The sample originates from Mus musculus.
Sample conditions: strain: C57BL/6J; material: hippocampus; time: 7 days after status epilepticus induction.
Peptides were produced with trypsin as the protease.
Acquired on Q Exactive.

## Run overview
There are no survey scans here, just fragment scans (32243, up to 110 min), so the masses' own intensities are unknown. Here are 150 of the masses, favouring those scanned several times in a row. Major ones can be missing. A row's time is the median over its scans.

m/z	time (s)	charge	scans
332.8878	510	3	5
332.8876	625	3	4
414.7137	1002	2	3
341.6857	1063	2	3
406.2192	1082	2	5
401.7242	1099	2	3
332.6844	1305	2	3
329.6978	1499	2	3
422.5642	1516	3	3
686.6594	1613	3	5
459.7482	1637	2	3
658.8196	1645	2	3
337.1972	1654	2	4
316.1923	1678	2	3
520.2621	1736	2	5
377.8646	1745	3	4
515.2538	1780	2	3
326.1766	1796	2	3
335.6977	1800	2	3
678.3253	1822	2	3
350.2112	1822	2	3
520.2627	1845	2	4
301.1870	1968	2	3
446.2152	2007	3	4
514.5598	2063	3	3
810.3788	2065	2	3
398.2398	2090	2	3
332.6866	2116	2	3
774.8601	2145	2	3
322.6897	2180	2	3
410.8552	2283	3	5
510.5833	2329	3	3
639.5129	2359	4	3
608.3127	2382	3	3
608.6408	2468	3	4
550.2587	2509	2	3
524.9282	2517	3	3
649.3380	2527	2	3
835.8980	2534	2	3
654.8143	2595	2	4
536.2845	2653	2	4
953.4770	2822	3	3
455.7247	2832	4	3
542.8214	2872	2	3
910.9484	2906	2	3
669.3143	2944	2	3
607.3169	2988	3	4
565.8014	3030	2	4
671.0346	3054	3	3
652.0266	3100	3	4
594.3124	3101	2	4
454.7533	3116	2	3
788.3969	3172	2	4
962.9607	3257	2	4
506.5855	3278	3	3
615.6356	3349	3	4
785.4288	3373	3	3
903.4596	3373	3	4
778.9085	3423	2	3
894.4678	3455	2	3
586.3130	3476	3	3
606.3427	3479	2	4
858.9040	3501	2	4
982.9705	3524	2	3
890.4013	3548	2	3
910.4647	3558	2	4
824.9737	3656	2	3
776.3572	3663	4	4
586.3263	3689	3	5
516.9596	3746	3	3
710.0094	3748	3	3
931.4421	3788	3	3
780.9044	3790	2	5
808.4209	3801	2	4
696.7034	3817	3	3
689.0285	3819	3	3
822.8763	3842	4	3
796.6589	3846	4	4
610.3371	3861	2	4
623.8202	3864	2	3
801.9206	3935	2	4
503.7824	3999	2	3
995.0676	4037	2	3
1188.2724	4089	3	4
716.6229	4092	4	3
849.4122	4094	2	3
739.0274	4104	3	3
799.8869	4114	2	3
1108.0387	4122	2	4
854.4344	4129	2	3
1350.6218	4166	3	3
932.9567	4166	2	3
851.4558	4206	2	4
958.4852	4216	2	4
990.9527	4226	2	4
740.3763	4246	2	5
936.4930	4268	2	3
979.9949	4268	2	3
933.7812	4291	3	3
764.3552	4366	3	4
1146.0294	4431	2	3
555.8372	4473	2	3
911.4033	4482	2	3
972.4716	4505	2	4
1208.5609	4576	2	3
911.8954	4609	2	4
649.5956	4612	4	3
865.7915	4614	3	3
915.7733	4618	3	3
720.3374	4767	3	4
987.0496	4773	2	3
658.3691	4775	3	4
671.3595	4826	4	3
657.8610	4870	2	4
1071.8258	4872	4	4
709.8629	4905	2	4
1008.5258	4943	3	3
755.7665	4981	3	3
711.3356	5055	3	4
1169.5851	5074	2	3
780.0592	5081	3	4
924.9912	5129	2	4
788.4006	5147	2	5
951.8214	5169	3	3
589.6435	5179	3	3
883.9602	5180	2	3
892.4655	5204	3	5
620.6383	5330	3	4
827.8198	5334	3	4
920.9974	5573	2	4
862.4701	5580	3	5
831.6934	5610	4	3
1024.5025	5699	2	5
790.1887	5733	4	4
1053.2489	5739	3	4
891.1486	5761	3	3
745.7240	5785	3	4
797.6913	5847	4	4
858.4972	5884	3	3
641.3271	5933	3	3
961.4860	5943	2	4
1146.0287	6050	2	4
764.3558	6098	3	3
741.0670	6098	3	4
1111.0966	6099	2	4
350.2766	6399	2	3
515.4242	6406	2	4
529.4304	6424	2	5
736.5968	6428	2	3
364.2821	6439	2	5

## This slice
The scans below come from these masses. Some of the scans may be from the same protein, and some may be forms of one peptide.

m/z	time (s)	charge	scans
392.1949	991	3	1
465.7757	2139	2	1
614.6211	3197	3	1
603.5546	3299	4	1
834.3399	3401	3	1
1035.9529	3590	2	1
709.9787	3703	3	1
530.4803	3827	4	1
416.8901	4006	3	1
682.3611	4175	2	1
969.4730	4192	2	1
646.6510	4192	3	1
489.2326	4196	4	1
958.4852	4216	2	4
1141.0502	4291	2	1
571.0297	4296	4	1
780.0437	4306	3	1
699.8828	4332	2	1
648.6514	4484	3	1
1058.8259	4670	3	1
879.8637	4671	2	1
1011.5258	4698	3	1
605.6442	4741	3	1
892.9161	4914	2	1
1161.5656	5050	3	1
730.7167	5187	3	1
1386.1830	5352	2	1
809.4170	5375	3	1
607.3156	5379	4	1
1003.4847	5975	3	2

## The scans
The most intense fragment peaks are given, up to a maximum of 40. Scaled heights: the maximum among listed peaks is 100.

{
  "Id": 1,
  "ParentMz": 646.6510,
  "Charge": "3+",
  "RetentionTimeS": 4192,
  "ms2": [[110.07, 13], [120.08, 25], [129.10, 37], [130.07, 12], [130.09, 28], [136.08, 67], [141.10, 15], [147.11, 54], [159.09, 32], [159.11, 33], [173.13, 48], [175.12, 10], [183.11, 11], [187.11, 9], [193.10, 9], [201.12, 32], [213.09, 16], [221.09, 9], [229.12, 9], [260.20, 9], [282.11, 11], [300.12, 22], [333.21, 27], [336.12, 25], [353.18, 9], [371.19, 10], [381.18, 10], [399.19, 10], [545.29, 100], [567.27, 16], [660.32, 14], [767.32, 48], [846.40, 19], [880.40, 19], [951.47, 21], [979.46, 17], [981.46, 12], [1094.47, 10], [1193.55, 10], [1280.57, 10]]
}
First choice: ISVGSDADLVIWDPDSVK with a sodium ion in place of a proton (+21.982 Da) (unlocalised), probability 90%
Ions assigned: 129.10 y1-H2O; 130.09 y1-NH3; 147.11 y1; 159.09 imm W; 159.11 int SV-CO; 173.13 a2; 183.11 b2-H2O; 187.11 int SV; 201.12 b2; 213.09 int DP; 229.12 int DL; 282.11 int PDS-H2O; 300.12 int PDS; 333.21 y3; 399.19 int PDSV; 545.29 y5; 660.32 y6; 767.32 b8; 846.40 y7; 880.40 b9; 951.47 a10; 979.46 b10

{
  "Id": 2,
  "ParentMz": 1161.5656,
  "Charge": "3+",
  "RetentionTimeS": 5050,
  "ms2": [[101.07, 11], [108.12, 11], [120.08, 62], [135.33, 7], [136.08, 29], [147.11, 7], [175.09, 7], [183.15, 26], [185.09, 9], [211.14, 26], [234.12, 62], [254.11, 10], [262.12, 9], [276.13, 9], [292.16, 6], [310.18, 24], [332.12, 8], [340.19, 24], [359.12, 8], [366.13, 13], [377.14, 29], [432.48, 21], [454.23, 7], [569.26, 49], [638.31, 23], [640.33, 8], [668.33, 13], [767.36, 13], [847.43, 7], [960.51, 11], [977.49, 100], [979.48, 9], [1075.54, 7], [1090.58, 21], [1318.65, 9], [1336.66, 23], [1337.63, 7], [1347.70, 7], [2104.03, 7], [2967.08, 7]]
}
First choice: [Carbamidomethyl]-GFDPSSPVLHELTFQAMSYDLLPIENDVYK, probability 40%
Ions assigned: 101.07 imm Q; 120.08 imm F; 136.08 imm Y; 147.11 y1; 183.15 int LP-CO; 185.09 int PS; 211.14 int LP; 234.12 a2; 262.12 b2; 276.13 int FQ; 292.16 y2-H2O; 310.18 y2; 340.19 int PIE; 359.12 int END; 366.13 int SYD; 377.14 b3; 454.23 int PIEN; 569.26 int PIEND; 638.31 y5; 668.33 int PIENDV; 767.36 y6; 977.49 y8; 1090.58 y9; 1318.65 b12-H2O; 1336.66 b12

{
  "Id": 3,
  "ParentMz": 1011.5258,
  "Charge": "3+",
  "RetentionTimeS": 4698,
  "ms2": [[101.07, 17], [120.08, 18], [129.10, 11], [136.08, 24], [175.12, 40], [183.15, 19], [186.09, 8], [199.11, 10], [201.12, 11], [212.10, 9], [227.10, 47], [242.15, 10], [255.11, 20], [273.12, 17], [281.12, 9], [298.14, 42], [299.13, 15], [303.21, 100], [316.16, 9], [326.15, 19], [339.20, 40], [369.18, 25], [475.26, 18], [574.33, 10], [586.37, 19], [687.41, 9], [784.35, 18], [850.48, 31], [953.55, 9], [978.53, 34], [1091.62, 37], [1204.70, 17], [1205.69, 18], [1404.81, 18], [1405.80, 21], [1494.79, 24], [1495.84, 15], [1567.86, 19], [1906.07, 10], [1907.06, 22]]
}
First choice: AGGSAPEAAGSAEAPLQYSLLLQYLVGDKR, probability 90%
Ions assigned: 101.07 a2; 136.08 imm Y; 175.12 y1; 186.09 b3; 199.11 int PE-CO; 201.12 int SL; 227.10 int PE; 242.15 int LQ; 255.11 b4-H2O; 273.12 b4; 298.14 int APE; 303.21 y2; 326.15 b5-H2O; 339.20 int PLQ; 369.18 int APEA; 475.26 y4; 574.33 y5; 687.41 y6; 850.48 y7; 953.55 y16++; 978.53 y8; 1091.62 y9; 1204.70 y10; 1205.69 y10 13C; 1404.81 y12; 1567.86 y13; 1906.07 y16; 1907.06 y16 13C

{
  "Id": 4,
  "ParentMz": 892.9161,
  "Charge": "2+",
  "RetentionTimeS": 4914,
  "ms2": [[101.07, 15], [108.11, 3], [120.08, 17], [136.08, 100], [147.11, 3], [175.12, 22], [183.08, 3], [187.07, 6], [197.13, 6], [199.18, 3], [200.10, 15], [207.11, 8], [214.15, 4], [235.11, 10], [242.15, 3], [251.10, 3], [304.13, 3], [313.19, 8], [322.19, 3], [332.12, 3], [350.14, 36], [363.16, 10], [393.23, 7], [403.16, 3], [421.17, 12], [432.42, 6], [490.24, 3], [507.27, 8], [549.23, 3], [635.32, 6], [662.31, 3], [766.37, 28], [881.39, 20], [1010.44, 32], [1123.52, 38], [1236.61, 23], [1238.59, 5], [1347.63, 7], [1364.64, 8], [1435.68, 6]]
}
First choice: ADYAQLLEDMQNAFR, probability 99%
Ions assigned: 101.07 imm Q; 120.08 imm F; 136.08 imm Y; 175.12 y1; 187.07 b2; 200.10 int AQ; 207.11 int YA-CO; 214.15 int QL-CO; 235.11 int YA; 242.15 int QL; 313.19 int AQL; 322.19 y2; 332.12 b3-H2O; 350.14 b3; 363.16 int YAQ; 393.23 y3; 403.16 b4-H2O; 421.17 b4; 490.24 y4-NH3; 507.27 y4; 549.23 b5; 635.32 y5; 662.31 b6; 766.37 y6; 881.39 y7; 1010.44 y8; 1123.52 y9; 1236.61 y10; 1347.63 y11-NH3; 1364.64 y11; 1435.68 y12

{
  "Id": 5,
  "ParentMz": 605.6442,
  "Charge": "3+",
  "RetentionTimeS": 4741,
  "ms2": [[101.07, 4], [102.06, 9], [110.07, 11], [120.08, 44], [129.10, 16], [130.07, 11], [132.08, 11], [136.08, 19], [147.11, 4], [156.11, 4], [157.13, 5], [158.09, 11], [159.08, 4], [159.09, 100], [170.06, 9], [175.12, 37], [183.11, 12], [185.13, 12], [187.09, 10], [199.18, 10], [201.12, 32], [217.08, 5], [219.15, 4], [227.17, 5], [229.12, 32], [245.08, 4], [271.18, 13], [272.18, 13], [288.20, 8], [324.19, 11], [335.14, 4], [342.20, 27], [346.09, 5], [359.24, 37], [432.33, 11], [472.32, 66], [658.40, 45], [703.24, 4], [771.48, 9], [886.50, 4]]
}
First choice: EVLLDEDDDLWIALR, probability 99%
Ions assigned: 102.06 a1; 157.13 int IA-CO; 158.09 y1-NH3; 159.09 imm W; 175.12 y1; 185.13 int IA; 199.18 int LL-CO; 201.12 a2; 217.08 int DE-CO; 227.17 int LL; 229.12 b2; 245.08 int DE; 271.18 y2-NH3; 288.20 y2; 324.19 b3-H2O; 342.20 b3; 346.09 int DDD; 359.24 y3; 472.32 y4; 658.40 y5; 771.48 y6; 886.50 y7

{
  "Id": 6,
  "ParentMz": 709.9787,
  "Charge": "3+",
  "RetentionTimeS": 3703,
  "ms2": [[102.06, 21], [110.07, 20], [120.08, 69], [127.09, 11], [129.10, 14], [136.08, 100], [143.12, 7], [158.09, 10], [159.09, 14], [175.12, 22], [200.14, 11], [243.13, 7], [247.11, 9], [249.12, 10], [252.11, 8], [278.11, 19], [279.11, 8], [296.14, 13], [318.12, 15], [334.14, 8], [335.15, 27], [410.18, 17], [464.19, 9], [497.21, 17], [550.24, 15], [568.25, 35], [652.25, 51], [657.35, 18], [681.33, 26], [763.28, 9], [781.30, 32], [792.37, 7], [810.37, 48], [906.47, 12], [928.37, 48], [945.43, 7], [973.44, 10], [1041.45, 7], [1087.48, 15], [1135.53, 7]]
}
First choice: [Carbamidomethyl]-THNSALEYNIFEGMEC[Carbamidomethyl]R, probability 65%; TH[Carbamidomethyl]NSALEYNIFEGMEC[Carbamidomethyl]R, probability 10%
Ions assigned (best match): 102.06 imm E; 110.07 imm H; 120.08 imm F; 136.08 imm Y; 158.09 y1-NH3; 175.12 y1; 243.13 int LE; 252.11 int HN; 278.11 int YN; 296.14 b2; 318.12 y2-NH3; 334.14 int FEG; 335.15 y2; 410.18 b3; 464.19 y3; 497.21 b4; 550.24 b5-H2O; 568.25 b5; 652.25 y5; 681.33 b6; 763.28 y6-H2O; 781.30 y6; 792.37 b7-H2O; 810.37 b7; 928.37 y7; 973.44 b8; 1041.45 y8; 1087.48 b9

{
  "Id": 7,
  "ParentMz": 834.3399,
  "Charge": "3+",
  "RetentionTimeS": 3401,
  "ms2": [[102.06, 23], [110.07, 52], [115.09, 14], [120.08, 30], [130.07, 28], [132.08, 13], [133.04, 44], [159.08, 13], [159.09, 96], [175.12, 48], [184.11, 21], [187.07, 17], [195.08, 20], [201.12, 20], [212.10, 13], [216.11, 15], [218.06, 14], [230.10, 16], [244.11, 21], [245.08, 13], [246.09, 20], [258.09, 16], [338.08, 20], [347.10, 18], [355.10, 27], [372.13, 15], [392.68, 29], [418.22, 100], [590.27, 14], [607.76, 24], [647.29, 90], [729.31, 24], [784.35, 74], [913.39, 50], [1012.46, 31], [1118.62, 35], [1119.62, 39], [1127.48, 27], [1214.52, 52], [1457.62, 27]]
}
First choice: NPC[Carbamidomethyl]GEEDLEGWSDVEHGGDGWR, probability 99%
Ions assigned: 102.06 imm E; 110.07 imm H; 133.04 imm C(cam); 159.08 int GE-CO; 159.09 imm W; 175.12 y1; 184.11 a2; 187.07 int GE; 195.08 b2-NH3; 212.10 b2; 216.11 int GW-CO; 218.06 int C[Carbamidomethyl]G; 230.10 int PC[Carbamidomethyl]-CO; 244.11 int GW; 245.08 int ED; 258.09 int PC[Carbamidomethyl]; 347.10 int C[Carbamidomethyl]GE; 355.10 b3-NH3; 372.13 b3; 392.68 y7++; 418.22 y3; 590.27 y5; 607.76 y11++; 647.29 y6; 729.31 y13++; 784.35 y7; 913.39 y8; 1012.46 y9; 1127.48 y10; 1214.52 y11; 1457.62 y13

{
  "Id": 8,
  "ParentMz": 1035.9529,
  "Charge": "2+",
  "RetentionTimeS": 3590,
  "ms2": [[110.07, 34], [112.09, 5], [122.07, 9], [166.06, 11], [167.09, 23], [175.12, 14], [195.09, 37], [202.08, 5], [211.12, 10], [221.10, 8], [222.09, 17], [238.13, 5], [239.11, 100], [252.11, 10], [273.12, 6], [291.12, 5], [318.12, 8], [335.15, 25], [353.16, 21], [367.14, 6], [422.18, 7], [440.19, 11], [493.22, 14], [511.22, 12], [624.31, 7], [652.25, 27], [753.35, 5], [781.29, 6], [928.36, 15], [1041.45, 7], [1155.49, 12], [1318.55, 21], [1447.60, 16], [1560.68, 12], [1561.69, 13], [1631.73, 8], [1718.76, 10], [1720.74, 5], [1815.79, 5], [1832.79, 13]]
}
First choice: THNSALEYNIFEGMEC[Carbamidomethyl]R, probability 99%
Ions assigned: 110.07 imm H; 112.09 imm R-NH3; 175.12 y1; 202.08 int NS; 211.12 a2; 221.10 b2-H2O; 239.11 b2; 252.11 int HN; 273.12 int NSA; 318.12 y2-NH3; 335.15 y2; 353.16 b3; 422.18 b4-H2O; 440.19 b4; 493.22 b5-H2O; 511.22 b5; 624.31 b6; 652.25 y5; 753.35 b7; 781.29 y6; 928.36 y7; 1041.45 y8; 1155.49 y9; 1318.55 y10; 1447.60 y11; 1560.68 y12; 1561.69 y12 13C; 1631.73 y13; 1718.76 y14; 1832.79 y15

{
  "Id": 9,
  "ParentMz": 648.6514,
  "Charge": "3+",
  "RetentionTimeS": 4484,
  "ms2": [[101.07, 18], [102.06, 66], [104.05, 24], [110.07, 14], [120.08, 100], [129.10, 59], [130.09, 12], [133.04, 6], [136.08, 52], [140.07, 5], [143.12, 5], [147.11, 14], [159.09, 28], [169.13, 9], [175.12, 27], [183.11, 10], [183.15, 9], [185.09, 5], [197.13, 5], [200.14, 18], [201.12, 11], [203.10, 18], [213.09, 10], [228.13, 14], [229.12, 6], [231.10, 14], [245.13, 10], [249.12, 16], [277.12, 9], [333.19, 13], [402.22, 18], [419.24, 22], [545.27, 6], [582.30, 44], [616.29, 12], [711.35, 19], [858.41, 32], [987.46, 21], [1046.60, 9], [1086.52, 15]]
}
First choice: TESALNIEVEFEYPFR, probability 99%
Ions assigned: 102.06 imm E; 120.08 imm F; 136.08 imm Y; 175.12 y1; 200.14 int LN-CO; 201.12 int EV-CO; 203.10 a2; 213.09 b2-H2O; 228.13 int LN; 229.12 int EV; 231.10 b2; 245.13 int PF; 249.12 int EF-CO; 277.12 int EF; 402.22 y3-NH3; 419.24 y3; 582.30 y4; 616.29 b6; 711.35 y5; 858.41 b8; 987.46 y7; 1086.52 b10

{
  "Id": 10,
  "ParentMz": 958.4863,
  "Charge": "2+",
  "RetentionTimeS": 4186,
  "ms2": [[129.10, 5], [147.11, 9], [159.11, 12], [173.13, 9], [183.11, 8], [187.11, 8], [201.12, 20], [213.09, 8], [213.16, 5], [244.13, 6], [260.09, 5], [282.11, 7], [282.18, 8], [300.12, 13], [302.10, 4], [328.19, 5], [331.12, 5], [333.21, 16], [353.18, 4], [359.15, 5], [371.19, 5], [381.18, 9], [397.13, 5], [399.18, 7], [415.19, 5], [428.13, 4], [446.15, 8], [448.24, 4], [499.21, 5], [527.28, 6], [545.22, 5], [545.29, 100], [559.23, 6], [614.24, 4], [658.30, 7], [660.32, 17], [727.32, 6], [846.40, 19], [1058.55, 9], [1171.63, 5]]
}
Against scan 1, this peptide measures about 21.97 Da lighter. Shared peaks include scan 1's b2, y1, y3, y5, y6 and y7.
First choice: ISVGSDADLVIWDPDSVK, probability 99%
Ions assigned: 129.10 y1-H2O; 147.11 y1; 159.11 int SV-CO; 173.13 a2; 183.11 b2-H2O; 187.11 int SV; 201.12 b2; 213.09 int DP; 213.16 int LV; 244.13 int SVG; 260.09 int GSD; 282.11 int PDS-H2O; 282.18 b3-H2O; 300.12 int PDS; 328.19 int DLV; 331.12 int GSDA; 333.21 y3; 359.15 int VGSD; 448.24 y4; 527.28 y5-H2O; 545.29 y5; 660.32 y6; 727.32 b8-H2O; 846.40 y7; 1058.55 y9; 1171.63 y10

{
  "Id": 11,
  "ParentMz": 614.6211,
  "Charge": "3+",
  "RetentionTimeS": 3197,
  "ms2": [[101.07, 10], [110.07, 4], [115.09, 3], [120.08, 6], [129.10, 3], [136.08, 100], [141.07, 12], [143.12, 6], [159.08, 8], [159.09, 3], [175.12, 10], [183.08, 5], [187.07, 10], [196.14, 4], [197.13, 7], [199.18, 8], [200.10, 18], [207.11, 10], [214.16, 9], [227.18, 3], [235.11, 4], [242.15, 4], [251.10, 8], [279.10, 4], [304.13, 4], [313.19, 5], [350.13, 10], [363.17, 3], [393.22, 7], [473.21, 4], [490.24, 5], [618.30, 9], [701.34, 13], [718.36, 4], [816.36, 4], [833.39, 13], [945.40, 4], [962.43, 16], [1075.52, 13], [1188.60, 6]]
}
First choice: unknown

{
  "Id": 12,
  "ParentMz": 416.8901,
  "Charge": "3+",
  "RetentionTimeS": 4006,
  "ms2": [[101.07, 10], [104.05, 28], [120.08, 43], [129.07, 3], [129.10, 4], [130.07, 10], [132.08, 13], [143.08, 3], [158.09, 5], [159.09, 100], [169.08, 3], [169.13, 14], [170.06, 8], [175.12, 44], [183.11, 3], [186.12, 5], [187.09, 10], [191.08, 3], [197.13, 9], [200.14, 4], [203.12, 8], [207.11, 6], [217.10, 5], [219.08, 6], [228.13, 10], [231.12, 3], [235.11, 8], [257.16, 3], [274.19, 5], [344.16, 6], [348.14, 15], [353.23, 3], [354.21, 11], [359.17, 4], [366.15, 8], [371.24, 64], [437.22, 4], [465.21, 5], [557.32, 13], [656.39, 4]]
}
First choice: FSMVQVWPVR, probability 99%
Ions assigned: 101.07 imm Q; 104.05 imm M; 120.08 imm F; 158.09 y1-NH3; 159.09 imm W; 169.13 int PV-CO; 175.12 y1; 186.12 y3++; 191.08 int SM-CO; 197.13 int PV; 200.14 int VQ-CO; 203.12 int MV-CO; 207.11 a2; 217.10 b2-H2O; 219.08 int SM; 228.13 int VQ; 231.12 int MV; 235.11 b2; 257.16 y2-NH3; 274.19 y2; 348.14 b3-H2O; 353.23 y3-H2O; 354.21 y3-NH3; 359.17 int MVQ; 366.15 b3; 371.24 y3; 437.22 a4; 465.21 b4; 557.32 y4; 656.39 y5

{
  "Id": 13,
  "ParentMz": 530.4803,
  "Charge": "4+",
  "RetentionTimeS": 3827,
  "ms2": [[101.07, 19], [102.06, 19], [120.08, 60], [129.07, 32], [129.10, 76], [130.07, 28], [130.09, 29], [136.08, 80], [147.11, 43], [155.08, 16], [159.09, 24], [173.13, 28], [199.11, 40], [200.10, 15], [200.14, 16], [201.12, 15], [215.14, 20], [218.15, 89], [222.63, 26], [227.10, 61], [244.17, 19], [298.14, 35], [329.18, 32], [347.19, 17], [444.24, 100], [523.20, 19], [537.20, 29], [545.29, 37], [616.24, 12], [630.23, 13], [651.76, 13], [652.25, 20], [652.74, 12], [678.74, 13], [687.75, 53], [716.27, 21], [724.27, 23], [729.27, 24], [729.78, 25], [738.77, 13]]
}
First choice: KEDEEEDFLDDSTVNPSK and a sodium ion in place of a proton (+21.982 Da), position not fixed by the fragments, probability 25%; EPNNVC[Carbamidomethyl]LGEPGSPMMC[Carbamidomethyl]QAK, probability 25%
Ions assigned (best match): 102.06 imm E; 120.08 imm F; 129.10 y1-H2O; 130.09 y1-NH3; 147.11 y1; 729.27 b12-NH3++; 729.78 b12-NH3++ 13C

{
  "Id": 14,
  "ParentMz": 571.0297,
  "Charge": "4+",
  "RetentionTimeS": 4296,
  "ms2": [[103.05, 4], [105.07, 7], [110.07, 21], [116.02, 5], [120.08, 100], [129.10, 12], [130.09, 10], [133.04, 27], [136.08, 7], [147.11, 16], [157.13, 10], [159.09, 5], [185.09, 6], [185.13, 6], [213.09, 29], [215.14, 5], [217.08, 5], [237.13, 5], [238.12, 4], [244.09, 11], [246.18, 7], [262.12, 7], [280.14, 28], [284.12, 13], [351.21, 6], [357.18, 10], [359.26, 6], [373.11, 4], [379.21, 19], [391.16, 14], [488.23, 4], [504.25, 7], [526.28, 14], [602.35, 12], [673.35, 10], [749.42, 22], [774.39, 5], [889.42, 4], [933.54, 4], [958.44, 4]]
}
First choice: AAHVFFTDSC[Carbamidomethyl]PDALFNELVK, probability 99%
Ions assigned: 110.07 imm H; 120.08 imm F; 129.10 y1-H2O; 130.09 y1-NH3; 133.04 imm C(cam); 147.11 y1; 157.13 int AL-CO; 185.09 int PD-CO; 185.13 int AL; 213.09 int PD; 217.08 int TD; 237.13 int HV; 244.09 int NE; 246.18 y2; 262.12 int FN; 280.14 b3; 284.12 int PDA; 357.18 int NEL; 359.26 y3; 373.11 int C[Carbamidomethyl]PD; 379.21 b4; 391.16 int FNE; 504.25 int LFNE; 526.28 b5; 602.35 y5; 673.35 b6; 749.42 y6; 774.39 b7; 889.42 b8; 933.54 y8; 958.44 b9-H2O

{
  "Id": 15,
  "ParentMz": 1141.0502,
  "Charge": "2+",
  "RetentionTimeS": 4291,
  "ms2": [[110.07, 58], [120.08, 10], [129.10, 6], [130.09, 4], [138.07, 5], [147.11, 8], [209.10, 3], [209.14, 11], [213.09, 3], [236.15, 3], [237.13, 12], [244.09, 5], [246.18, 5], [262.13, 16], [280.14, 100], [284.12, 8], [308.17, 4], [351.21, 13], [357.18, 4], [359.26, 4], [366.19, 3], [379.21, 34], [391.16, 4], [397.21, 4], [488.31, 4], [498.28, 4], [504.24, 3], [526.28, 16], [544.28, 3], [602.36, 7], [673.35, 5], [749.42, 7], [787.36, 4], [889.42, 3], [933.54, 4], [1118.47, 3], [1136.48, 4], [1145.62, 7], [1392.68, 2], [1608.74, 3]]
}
The same neutral mass as scan 14, in a different charge state and at about the same time. Shared peaks include that scan's b6, b8, y1, y2, y3, y5, y6 and y8.
First choice: AAHVFFTDSC[Carbamidomethyl]PDALFNELVK, probability 99%
Ions assigned: 110.07 imm H; 120.08 imm F; 129.10 y1-H2O; 130.09 y1-NH3; 147.11 y1; 209.10 int AH; 209.14 int HV-CO; 213.09 int PD; 237.13 int HV; 244.09 int NE; 246.18 y2; 262.13 b3-H2O; 280.14 b3; 284.12 int PDA; 308.17 int AHV; 351.21 a4; 357.18 int NEL; 359.26 y3; 379.21 b4; 391.16 int FNE; 397.21 int PDAL; 488.31 y4; 498.28 a5; 504.24 int LFNE; 526.28 b5; 602.36 y5; 673.35 b6; 749.42 y6; 889.42 b8; 933.54 y8; 1118.47 b10-H2O; 1136.48 b10; 1145.62 y10; 1392.68 y12; 1608.74 y14

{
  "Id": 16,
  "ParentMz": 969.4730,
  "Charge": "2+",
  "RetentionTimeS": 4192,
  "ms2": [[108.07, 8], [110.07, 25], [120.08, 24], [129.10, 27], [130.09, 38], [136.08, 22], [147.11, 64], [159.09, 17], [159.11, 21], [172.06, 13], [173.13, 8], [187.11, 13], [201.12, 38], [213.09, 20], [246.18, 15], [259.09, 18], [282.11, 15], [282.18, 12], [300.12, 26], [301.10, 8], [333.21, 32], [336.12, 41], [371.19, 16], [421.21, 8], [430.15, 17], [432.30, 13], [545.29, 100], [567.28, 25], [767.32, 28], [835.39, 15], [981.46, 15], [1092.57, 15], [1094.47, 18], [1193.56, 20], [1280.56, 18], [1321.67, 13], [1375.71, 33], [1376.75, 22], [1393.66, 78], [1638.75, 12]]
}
First choice: ISVGSDADLVIWDPDSVK with a sodium ion in place of a proton (+21.982 Da) (unlocalised), probability 40%
Ions assigned: 129.10 y1-H2O; 130.09 y1-NH3; 147.11 y1; 159.09 imm W; 159.11 int SV-CO; 173.13 a2; 187.11 int SV; 201.12 b2; 213.09 int DP; 246.18 y2; 282.11 int PDS-H2O; 282.18 b3-H2O; 300.12 int PDS; 333.21 y3; 545.29 y5; 767.32 b8; 1393.66 b13; 1638.75 y15

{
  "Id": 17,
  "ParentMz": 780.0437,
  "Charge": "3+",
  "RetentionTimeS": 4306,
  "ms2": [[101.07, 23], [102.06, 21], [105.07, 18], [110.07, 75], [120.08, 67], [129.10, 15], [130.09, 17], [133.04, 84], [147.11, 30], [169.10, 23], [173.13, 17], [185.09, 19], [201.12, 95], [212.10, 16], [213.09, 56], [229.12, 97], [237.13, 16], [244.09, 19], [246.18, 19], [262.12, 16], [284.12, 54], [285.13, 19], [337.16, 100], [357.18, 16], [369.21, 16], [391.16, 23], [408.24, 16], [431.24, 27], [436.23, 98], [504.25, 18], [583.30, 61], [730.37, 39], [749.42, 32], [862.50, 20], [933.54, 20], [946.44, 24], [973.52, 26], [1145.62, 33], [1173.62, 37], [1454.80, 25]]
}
Compared with scan 14, this peptide measures about 57.02 Da heavier. Shared peaks include scan 14's y1, y2, y6 and y8. Moved by the same mass: scan 14's b3 to 337.16, b4 to 436.23, b5 to 583.30, b6 to 730.37, b8 to 946.44.
First choice: [Carbamidomethyl]-AAHVFFTDSC[Carbamidomethyl]PDALFNELVK, probability 70%
Ions assigned: 101.07 a1; 102.06 imm E; 110.07 imm H; 120.08 imm F; 129.10 y1-H2O; 130.09 y1-NH3; 133.04 imm C(cam); 147.11 y1; 185.09 int PD-CO; 213.09 int PD; 237.13 int HV; 244.09 int NE; 246.18 y2; 262.12 int FN; 284.12 int PDA; 337.16 b3; 357.18 int NEL; 391.16 int FNE; 408.24 a4; 436.23 b4; 504.25 int LFNE; 583.30 b5; 730.37 b6; 749.42 y6; 862.50 y7; 933.54 y8; 946.44 b8; 1145.62 y10

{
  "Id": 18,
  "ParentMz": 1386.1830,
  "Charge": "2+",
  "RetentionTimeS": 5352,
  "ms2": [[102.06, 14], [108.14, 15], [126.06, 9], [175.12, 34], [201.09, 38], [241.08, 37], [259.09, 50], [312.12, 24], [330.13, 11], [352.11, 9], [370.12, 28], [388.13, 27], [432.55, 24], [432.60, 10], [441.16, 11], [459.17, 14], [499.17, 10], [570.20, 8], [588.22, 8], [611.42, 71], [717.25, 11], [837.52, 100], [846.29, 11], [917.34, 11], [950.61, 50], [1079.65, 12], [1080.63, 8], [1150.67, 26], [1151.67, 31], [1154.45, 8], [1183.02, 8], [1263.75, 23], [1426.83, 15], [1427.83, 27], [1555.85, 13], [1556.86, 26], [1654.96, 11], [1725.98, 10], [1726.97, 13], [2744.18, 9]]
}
First choice: EAEEEEEAEAVEYLAELPEPLLLR, probability 99%
Ions assigned: 102.06 a1; 175.12 y1; 201.09 b2; 241.08 int EE-H2O; 259.09 int EE; 312.12 b3-H2O; 330.13 b3; 370.12 int EEE-H2O; 388.13 int EEE; 441.16 b4-H2O; 459.17 b4; 570.20 b5-H2O; 588.22 b5; 611.42 y5; 717.25 b6; 837.52 y7; 846.29 b7; 917.34 b8; 950.61 y8; 1079.65 y9; 1150.67 y10; 1151.67 y10 13C; 1263.75 y11; 1426.83 y12; 1555.85 y13; 1654.96 y14; 1725.98 y15; 1726.97 y15 13C

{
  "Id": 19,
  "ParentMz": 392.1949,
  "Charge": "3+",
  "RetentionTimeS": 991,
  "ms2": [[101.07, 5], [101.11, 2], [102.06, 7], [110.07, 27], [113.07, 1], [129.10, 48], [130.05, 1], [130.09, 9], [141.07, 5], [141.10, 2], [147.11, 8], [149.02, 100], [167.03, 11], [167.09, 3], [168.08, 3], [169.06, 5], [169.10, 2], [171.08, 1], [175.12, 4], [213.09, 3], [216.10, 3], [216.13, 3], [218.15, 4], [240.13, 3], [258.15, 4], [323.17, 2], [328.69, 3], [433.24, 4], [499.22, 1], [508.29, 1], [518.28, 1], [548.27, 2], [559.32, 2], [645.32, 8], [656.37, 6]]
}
First choice: QGESKPDSQAK, probability 99%
Ions assigned: 101.07 a1; 101.11 imm K; 102.06 imm E; 129.10 y1-H2O; 130.09 y1-NH3; 147.11 y1; 168.08 b2-H2O; 169.06 b2-NH3; 218.15 y2; 323.17 y6++; 433.24 y4; 548.27 y5; 645.32 y6

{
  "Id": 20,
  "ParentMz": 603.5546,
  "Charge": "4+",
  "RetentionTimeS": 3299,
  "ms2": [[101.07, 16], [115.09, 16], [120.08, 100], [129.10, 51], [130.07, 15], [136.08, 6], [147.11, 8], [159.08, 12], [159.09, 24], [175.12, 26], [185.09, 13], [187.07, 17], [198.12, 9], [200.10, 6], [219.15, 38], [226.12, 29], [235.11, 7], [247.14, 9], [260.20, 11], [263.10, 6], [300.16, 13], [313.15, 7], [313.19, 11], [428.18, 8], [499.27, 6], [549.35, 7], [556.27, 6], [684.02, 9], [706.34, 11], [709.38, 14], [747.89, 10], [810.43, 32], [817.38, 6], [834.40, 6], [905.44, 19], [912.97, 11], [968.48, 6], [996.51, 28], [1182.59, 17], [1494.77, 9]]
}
First choice: VFDPQSDKPSKWWTC[Carbamidomethyl]FVKR, probability 99%
Ions assigned: 101.07 imm Q; 120.08 imm F; 159.09 imm W; 175.12 y1; 185.09 int PS; 198.12 int PQ-CO; 219.15 a2; 226.12 int PQ; 235.11 int FD-CO; 247.14 b2; 263.10 int FD; 313.15 int PQS; 313.19 int KPS; 428.18 int DPQS; 499.27 int PSKW; 549.35 y4; 556.27 int PQSDK; 684.02 y16+++; 709.38 y5; 747.89 y11++; 810.43 y6; 912.97 y14++; 968.48 y15-NH3++; 996.51 y7; 1182.59 y8; 1494.77 y11

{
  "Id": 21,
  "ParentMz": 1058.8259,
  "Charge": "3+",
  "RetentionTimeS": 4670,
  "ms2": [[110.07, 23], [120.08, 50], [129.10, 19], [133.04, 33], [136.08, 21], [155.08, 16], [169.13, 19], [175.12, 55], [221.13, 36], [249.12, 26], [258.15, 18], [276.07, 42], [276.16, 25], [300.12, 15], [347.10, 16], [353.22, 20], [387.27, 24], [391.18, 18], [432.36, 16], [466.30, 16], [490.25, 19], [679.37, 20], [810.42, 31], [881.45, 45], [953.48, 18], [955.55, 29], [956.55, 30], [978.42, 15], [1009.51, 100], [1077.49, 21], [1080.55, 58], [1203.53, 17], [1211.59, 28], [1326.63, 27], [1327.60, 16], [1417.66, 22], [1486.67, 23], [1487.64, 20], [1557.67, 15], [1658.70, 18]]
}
First choice: ESTFGYVHGVSGPVVTAC[Carbamidomethyl]DMAGAAMYELVR, probability 90%
Ions assigned: 110.07 imm H; 120.08 imm F; 133.04 imm C(cam); 136.08 imm Y; 155.08 int GP; 175.12 y1; 221.13 int TF-CO; 249.12 int TF; 276.07 int C[Carbamidomethyl]D; 300.12 b3-H2O; 347.10 int AC[Carbamidomethyl]D; 353.22 int GPVV; 387.27 y3; 679.37 y5; 810.42 y6; 881.45 y7; 978.42 b9; 1009.51 y9; 1077.49 b10; 1080.55 y10; 1203.53 b12-H2O; 1211.59 y11; 1326.63 y12; 1417.66 b14; 1486.67 y13; 1557.67 y14

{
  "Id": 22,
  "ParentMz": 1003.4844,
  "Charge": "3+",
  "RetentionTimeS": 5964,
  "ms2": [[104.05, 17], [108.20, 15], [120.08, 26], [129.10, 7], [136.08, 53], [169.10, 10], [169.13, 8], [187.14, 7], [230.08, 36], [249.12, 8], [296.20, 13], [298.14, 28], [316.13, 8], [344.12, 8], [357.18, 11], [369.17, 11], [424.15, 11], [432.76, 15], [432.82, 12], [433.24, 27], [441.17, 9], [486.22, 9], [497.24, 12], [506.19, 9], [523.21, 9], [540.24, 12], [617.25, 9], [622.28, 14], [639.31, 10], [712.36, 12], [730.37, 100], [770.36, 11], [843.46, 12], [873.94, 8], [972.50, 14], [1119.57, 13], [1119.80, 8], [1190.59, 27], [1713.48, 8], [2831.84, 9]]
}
First choice: DNNPVVMLENELMYGVAFELPAEAQSK, probability 90%
Ions assigned: 104.05 imm M; 120.08 imm F; 129.10 y1-H2O; 136.08 imm Y; 169.10 int PA; 230.08 b2; 296.20 int PVV; 298.14 int PAE; 316.13 a3; 344.12 b3; 357.18 y7-NH3++; 369.17 int PAEA; 424.15 b4-NH3; 433.24 y4; 441.17 b4; 486.22 int LENE; 497.24 int PAEAQ; 523.21 b5-NH3; 540.24 b5; 622.28 b6-NH3; 639.31 b6; 712.36 y7-H2O; 730.37 y7; 770.36 b7; 843.46 y8; 972.50 y9; 1119.57 y10; 1190.59 y11

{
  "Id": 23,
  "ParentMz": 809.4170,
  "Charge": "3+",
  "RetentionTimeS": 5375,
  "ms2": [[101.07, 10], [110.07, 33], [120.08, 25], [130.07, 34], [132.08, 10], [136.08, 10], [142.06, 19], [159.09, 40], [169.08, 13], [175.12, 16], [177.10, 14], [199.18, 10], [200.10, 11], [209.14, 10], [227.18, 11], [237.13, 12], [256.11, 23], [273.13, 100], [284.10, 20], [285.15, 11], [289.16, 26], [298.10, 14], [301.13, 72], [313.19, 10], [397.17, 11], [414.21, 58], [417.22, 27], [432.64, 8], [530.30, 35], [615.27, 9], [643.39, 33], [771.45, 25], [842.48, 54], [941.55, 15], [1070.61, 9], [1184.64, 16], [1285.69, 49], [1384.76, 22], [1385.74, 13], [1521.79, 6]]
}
First choice: NWLLFAC[Carbamidomethyl]HVTNEVAQLIQGGR, probability 99%
Ions assigned: 101.07 imm Q; 110.07 imm H; 120.08 imm F; 159.09 imm W; 175.12 y1; 199.18 int LL-CO; 200.10 int AQ; 209.14 int HV-CO; 227.18 int LL; 237.13 int HV; 273.13 a2; 284.10 b2-NH3; 289.16 y3; 298.10 int C[Carbamidomethyl]H; 301.13 b2; 313.19 int AQL; 397.17 int C[Carbamidomethyl]HV; 414.21 b3; 417.22 y4; 530.30 y5; 643.39 y6; 771.45 y7; 842.48 y8; 941.55 y9; 1184.64 y11; 1285.69 y12; 1384.76 y13

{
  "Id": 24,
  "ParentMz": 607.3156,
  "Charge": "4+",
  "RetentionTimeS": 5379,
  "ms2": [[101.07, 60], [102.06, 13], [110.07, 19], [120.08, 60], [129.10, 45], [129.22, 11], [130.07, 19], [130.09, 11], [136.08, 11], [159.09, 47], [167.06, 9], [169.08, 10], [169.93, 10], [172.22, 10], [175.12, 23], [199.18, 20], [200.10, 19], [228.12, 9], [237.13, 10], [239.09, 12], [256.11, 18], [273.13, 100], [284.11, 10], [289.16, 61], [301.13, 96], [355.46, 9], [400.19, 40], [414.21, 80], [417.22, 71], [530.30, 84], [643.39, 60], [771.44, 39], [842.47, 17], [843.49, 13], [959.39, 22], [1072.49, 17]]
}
The same neutral mass as scan 23, in a different charge state and at about the same time. Recurring here: scan 23's b3, y1, y3, y4, y5, y6, y7 and y8.
First choice: NWLLFAC[Carbamidomethyl]HVTNEVAQLIQGGR, probability 90%
Ions assigned: 101.07 imm Q; 102.06 imm E; 110.07 imm H; 120.08 imm F; 159.09 imm W; 175.12 y1; 200.10 int AQ; 237.13 int HV; 273.13 a2; 284.11 b2-NH3; 289.16 y3; 301.13 b2; 400.19 y4-NH3; 414.21 b3; 417.22 y4; 530.30 y5; 643.39 y6; 771.44 y7; 842.47 y8

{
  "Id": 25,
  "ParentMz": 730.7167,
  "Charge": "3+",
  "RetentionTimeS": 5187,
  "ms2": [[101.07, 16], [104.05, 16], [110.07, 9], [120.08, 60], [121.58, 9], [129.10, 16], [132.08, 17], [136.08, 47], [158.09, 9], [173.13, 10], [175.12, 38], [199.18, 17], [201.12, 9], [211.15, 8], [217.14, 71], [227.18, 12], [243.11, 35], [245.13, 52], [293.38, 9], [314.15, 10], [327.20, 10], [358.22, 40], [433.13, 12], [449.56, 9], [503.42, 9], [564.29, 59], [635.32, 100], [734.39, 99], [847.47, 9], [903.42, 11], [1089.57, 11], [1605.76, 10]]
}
First choice: MLLLADMDVVNQLVAGGQFR, probability 90%
Ions assigned: 101.07 imm Q; 104.05 imm M; 120.08 imm F; 158.09 y1-NH3; 175.12 y1; 199.18 int LL-CO; 217.14 a2; 227.18 int LL; 243.11 int NQ; 245.13 b2; 314.15 int AGGQ; 358.22 b3; 564.29 y5; 635.32 y6; 734.39 y7; 847.47 y8; 903.42 b8; 1089.57 y10

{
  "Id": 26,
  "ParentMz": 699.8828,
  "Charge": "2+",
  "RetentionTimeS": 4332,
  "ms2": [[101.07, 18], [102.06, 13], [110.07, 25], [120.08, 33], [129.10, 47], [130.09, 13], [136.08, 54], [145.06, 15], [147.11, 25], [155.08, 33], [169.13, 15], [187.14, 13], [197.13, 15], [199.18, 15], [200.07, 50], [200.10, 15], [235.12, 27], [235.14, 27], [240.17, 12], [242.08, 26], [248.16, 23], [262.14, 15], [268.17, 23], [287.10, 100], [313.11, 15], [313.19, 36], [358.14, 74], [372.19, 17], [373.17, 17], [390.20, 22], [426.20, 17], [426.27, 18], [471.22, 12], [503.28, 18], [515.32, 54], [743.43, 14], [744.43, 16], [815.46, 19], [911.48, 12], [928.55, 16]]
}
First choice: [Carbamidomethyl]-DNALLAQLIQDK, probability 70%
Ions assigned: 101.07 imm Q; 129.10 y1-H2O; 130.09 y1-NH3; 145.06 a1; 147.11 y1; 262.14 y2; 287.10 b2; 313.19 int LAQ; 358.14 b3; 372.19 y3-H2O; 373.17 y3-NH3; 390.20 y3; 426.27 int LLAQ; 471.22 b4; 503.28 y4; 744.43 y6; 815.46 y7; 928.55 y8

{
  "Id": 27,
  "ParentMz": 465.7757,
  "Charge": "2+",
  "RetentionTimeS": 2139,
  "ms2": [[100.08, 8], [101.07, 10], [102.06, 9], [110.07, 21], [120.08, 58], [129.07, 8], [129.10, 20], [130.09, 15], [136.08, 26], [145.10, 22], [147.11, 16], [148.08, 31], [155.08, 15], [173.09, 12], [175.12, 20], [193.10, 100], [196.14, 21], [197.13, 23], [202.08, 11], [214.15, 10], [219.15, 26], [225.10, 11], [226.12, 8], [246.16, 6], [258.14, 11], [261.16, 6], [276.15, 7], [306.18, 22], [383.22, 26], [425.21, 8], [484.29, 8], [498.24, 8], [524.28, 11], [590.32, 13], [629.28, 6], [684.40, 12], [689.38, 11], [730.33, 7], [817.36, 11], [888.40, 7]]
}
First choice: VFTVSHIK, probability 85%
Ions assigned: 110.07 imm H; 120.08 imm F; 129.10 y1-H2O; 130.09 y1-NH3; 147.11 y1; 219.15 a2; 425.21 int TVSH; 484.29 y4; 684.40 y6

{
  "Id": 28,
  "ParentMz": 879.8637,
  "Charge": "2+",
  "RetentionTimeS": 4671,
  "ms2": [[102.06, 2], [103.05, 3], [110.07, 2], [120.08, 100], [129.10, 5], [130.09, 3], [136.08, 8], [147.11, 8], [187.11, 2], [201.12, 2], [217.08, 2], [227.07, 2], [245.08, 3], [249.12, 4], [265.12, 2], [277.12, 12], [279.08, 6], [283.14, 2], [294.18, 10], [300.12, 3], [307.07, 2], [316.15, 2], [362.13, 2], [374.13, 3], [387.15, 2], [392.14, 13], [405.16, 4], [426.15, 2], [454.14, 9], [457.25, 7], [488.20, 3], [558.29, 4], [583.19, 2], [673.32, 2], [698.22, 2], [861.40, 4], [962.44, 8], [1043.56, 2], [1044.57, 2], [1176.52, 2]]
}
First choice: C[Pyro-carbamidomethyl]YFEDVTSTDTYFK, probability 75%
Ions assigned: 102.06 imm E; 120.08 imm F; 129.10 y1-H2O; 130.09 y1-NH3; 136.08 imm Y; 147.11 y1; 201.12 int VT; 217.08 int TD; 227.07 int ED-H2O; 245.08 int ED; 249.12 int FE-CO; 265.12 int TY; 277.12 int FE; 279.08 a2; 294.18 y2; 307.07 b2; 316.15 int DVT; 374.13 int FED-H2O; 392.14 int FED; 405.16 int TSTD; 426.15 a3; 454.14 b3; 457.25 y3; 558.29 y4; 583.19 b4; 673.32 y5; 698.22 b5; 861.40 y7; 962.44 y8

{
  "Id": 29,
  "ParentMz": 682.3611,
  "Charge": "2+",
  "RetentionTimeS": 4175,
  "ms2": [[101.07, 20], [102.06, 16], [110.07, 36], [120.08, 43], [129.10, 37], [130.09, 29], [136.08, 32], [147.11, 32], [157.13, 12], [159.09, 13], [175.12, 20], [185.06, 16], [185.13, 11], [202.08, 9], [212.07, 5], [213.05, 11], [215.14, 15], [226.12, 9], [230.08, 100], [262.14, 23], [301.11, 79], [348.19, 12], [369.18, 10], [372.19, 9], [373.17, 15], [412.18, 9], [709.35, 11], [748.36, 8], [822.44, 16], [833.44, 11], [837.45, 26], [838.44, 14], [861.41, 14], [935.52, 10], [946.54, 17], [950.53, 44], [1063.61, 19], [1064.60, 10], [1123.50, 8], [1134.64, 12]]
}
First choice: DNALLAQLIQDK + a sodium ion in place of a proton (+21.982 Da) (site open), probability 90%
Ions assigned: 101.07 imm Q; 129.10 y1-H2O; 130.09 y1-NH3; 147.11 y1; 157.13 int AL-CO; 185.13 int AL; 202.08 a2; 212.07 b2-H2O; 213.05 b2-NH3; 230.08 b2; 301.11 b3; 412.18 y3; 709.35 b7-NH3; 822.44 b8-NH3; 837.45 y7; 935.52 b9-NH3; 950.53 y8; 1063.61 y9; 1134.64 y10

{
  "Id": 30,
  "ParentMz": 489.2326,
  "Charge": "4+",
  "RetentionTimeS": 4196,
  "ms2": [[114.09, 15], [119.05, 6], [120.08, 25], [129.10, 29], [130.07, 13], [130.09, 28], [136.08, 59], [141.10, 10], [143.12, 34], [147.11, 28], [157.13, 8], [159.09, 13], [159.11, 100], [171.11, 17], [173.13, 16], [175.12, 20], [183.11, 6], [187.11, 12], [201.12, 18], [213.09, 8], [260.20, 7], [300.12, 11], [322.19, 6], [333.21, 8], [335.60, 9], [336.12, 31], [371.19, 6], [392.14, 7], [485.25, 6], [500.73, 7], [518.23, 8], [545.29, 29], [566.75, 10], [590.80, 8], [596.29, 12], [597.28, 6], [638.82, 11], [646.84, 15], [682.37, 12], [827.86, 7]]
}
First choice: ISVGSDADLVIWDPDSVK, carrying a calcium ion in place of two protons (+37.947 Da) at an undetermined site, probability 40%
Ions assigned: 129.10 y1-H2O; 130.09 y1-NH3; 147.11 y1; 159.09 imm W; 173.13 a2; 183.11 b2-H2O; 201.12 b2; 300.12 int PDS; 333.21 y3; 545.29 y5; 827.86 y15++

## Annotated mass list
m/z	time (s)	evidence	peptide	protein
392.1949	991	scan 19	QGESKPDSQAK	Tceal3 (or a close relative)
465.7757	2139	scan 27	VFTVSHIK	Sv2b
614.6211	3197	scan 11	unlabelled	-
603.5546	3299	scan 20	VFDPQSDKPSKWWTC[Carbamidomethyl]FVKR	Arpc3
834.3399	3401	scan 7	NPC[Carbamidomethyl]GEEDLEGWSDVEHGGDGWR	Fbxo2
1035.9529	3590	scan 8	THNSALEYNIFEGMEC[Carbamidomethyl]R	Dpysl2
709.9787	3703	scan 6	[Carbamidomethyl]-THNSALEYNIFEGMEC[Carbamidomethyl]R (uncertain)	Dpysl2, if the peptide is right
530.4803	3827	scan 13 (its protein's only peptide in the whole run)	KEDEEEDFLDDSTVNPSK + a sodium ion in place of a proton (+21.982 Da) (site open) (only a guess)	Unc80, if the peptide is right (rests on one peptide)
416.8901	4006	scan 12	FSMVQVWPVR	Atp6v1a
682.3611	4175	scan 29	DNALLAQLIQDK + a sodium ion in place of a proton (+21.982 Da) (site open)	Stxbp1
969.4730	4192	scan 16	ISVGSDADLVIWDPDSVK with a sodium ion in place of a proton (+21.982 Da) (unlocalised) (only a guess)	Dpysl2, if the peptide is right
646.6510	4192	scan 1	ISVGSDADLVIWDPDSVK + a sodium ion in place of a proton (+21.982 Da) (site open)	Dpysl2
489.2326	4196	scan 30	ISVGSDADLVIWDPDSVK + a calcium ion in place of two protons (+37.947 Da) (site open) (only a guess)	Dpysl2, if the peptide is right
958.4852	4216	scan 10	ISVGSDADLVIWDPDSVK	Dpysl2
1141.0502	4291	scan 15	AAHVFFTDSC[Carbamidomethyl]PDALFNELVK	Stxbp1
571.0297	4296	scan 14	AAHVFFTDSC[Carbamidomethyl]PDALFNELVK	Stxbp1
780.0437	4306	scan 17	[Carbamidomethyl]-AAHVFFTDSC[Carbamidomethyl]PDALFNELVK (uncertain)	Stxbp1, if the peptide is right
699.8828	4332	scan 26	[Carbamidomethyl]-DNALLAQLIQDK (uncertain)	Stxbp1, if the peptide is right
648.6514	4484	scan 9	TESALNIEVEFEYPFR	Syp
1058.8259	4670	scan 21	ESTFGYVHGVSGPVVTAC[Carbamidomethyl]DMAGAAMYELVR	Atp6v1a
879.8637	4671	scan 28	C[Pyro-carbamidomethyl]YFEDVTSTDTYFK (uncertain)	Sv2b, if the peptide is right
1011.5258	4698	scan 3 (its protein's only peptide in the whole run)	AGGSAPEAAGSAEAPLQYSLLLQYLVGDKR	Timm22 (rests on one peptide)
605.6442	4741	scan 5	EVLLDEDDDLWIALR	Stxbp1
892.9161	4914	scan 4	ADYAQLLEDMQNAFR	Atp6v1a
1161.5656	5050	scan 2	[Carbamidomethyl]-GFDPSSPVLHELTFQAMSYDLLPIENDVYK (only a guess)	Stxbp1, if the peptide is right
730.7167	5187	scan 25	MLLLADMDVVNQLVAGGQFR	Syp
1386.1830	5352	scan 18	EAEEEEEAEAVEYLAELPEPLLLR	Fbxo2
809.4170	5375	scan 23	NWLLFAC[Carbamidomethyl]HVTNEVAQLIQGGR	Mpc1
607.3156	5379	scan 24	NWLLFAC[Carbamidomethyl]HVTNEVAQLIQGGR	Mpc1
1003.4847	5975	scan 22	DNNPVVMLENELMYGVAFELPAEAQSK	Pdhb

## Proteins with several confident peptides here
- Scans 1, 8 and 10: 2 peptides of Dihydropyrimidinase-related protein 2 (Dpysl2, O08553). These scans cover residues 401-418 and 424-440 of its 572 residues. Scans 6, 16 and 30 may belong here too.
- Scans 4, 12 and 21: 3 peptides of V-type proton ATPase catalytic subunit A (Atp6v1a, P50516). These scans cover residues 15-44, 203-212 and 599-613 of its 617 residues.
- Scans 5, 14, 15 and 29: 3 peptides of Syntaxin-binding protein 1 (Stxbp1, O08599). These scans cover residues 101-120, 197-208 and 278-292 of its 594 residues. Scans 2, 17 and 26 may belong here too.
- Scans 7 and 18: 2 peptides of F-box only protein 2 (Fbxo2, Q80UW2). These scans cover residues 38-61 and 130-151 of its 297 residues.
- Scans 9 and 25: 2 peptides of Synaptophysin (Syp, Q62277). These scans cover residues 1-20 and 61-76 of its 314 residues.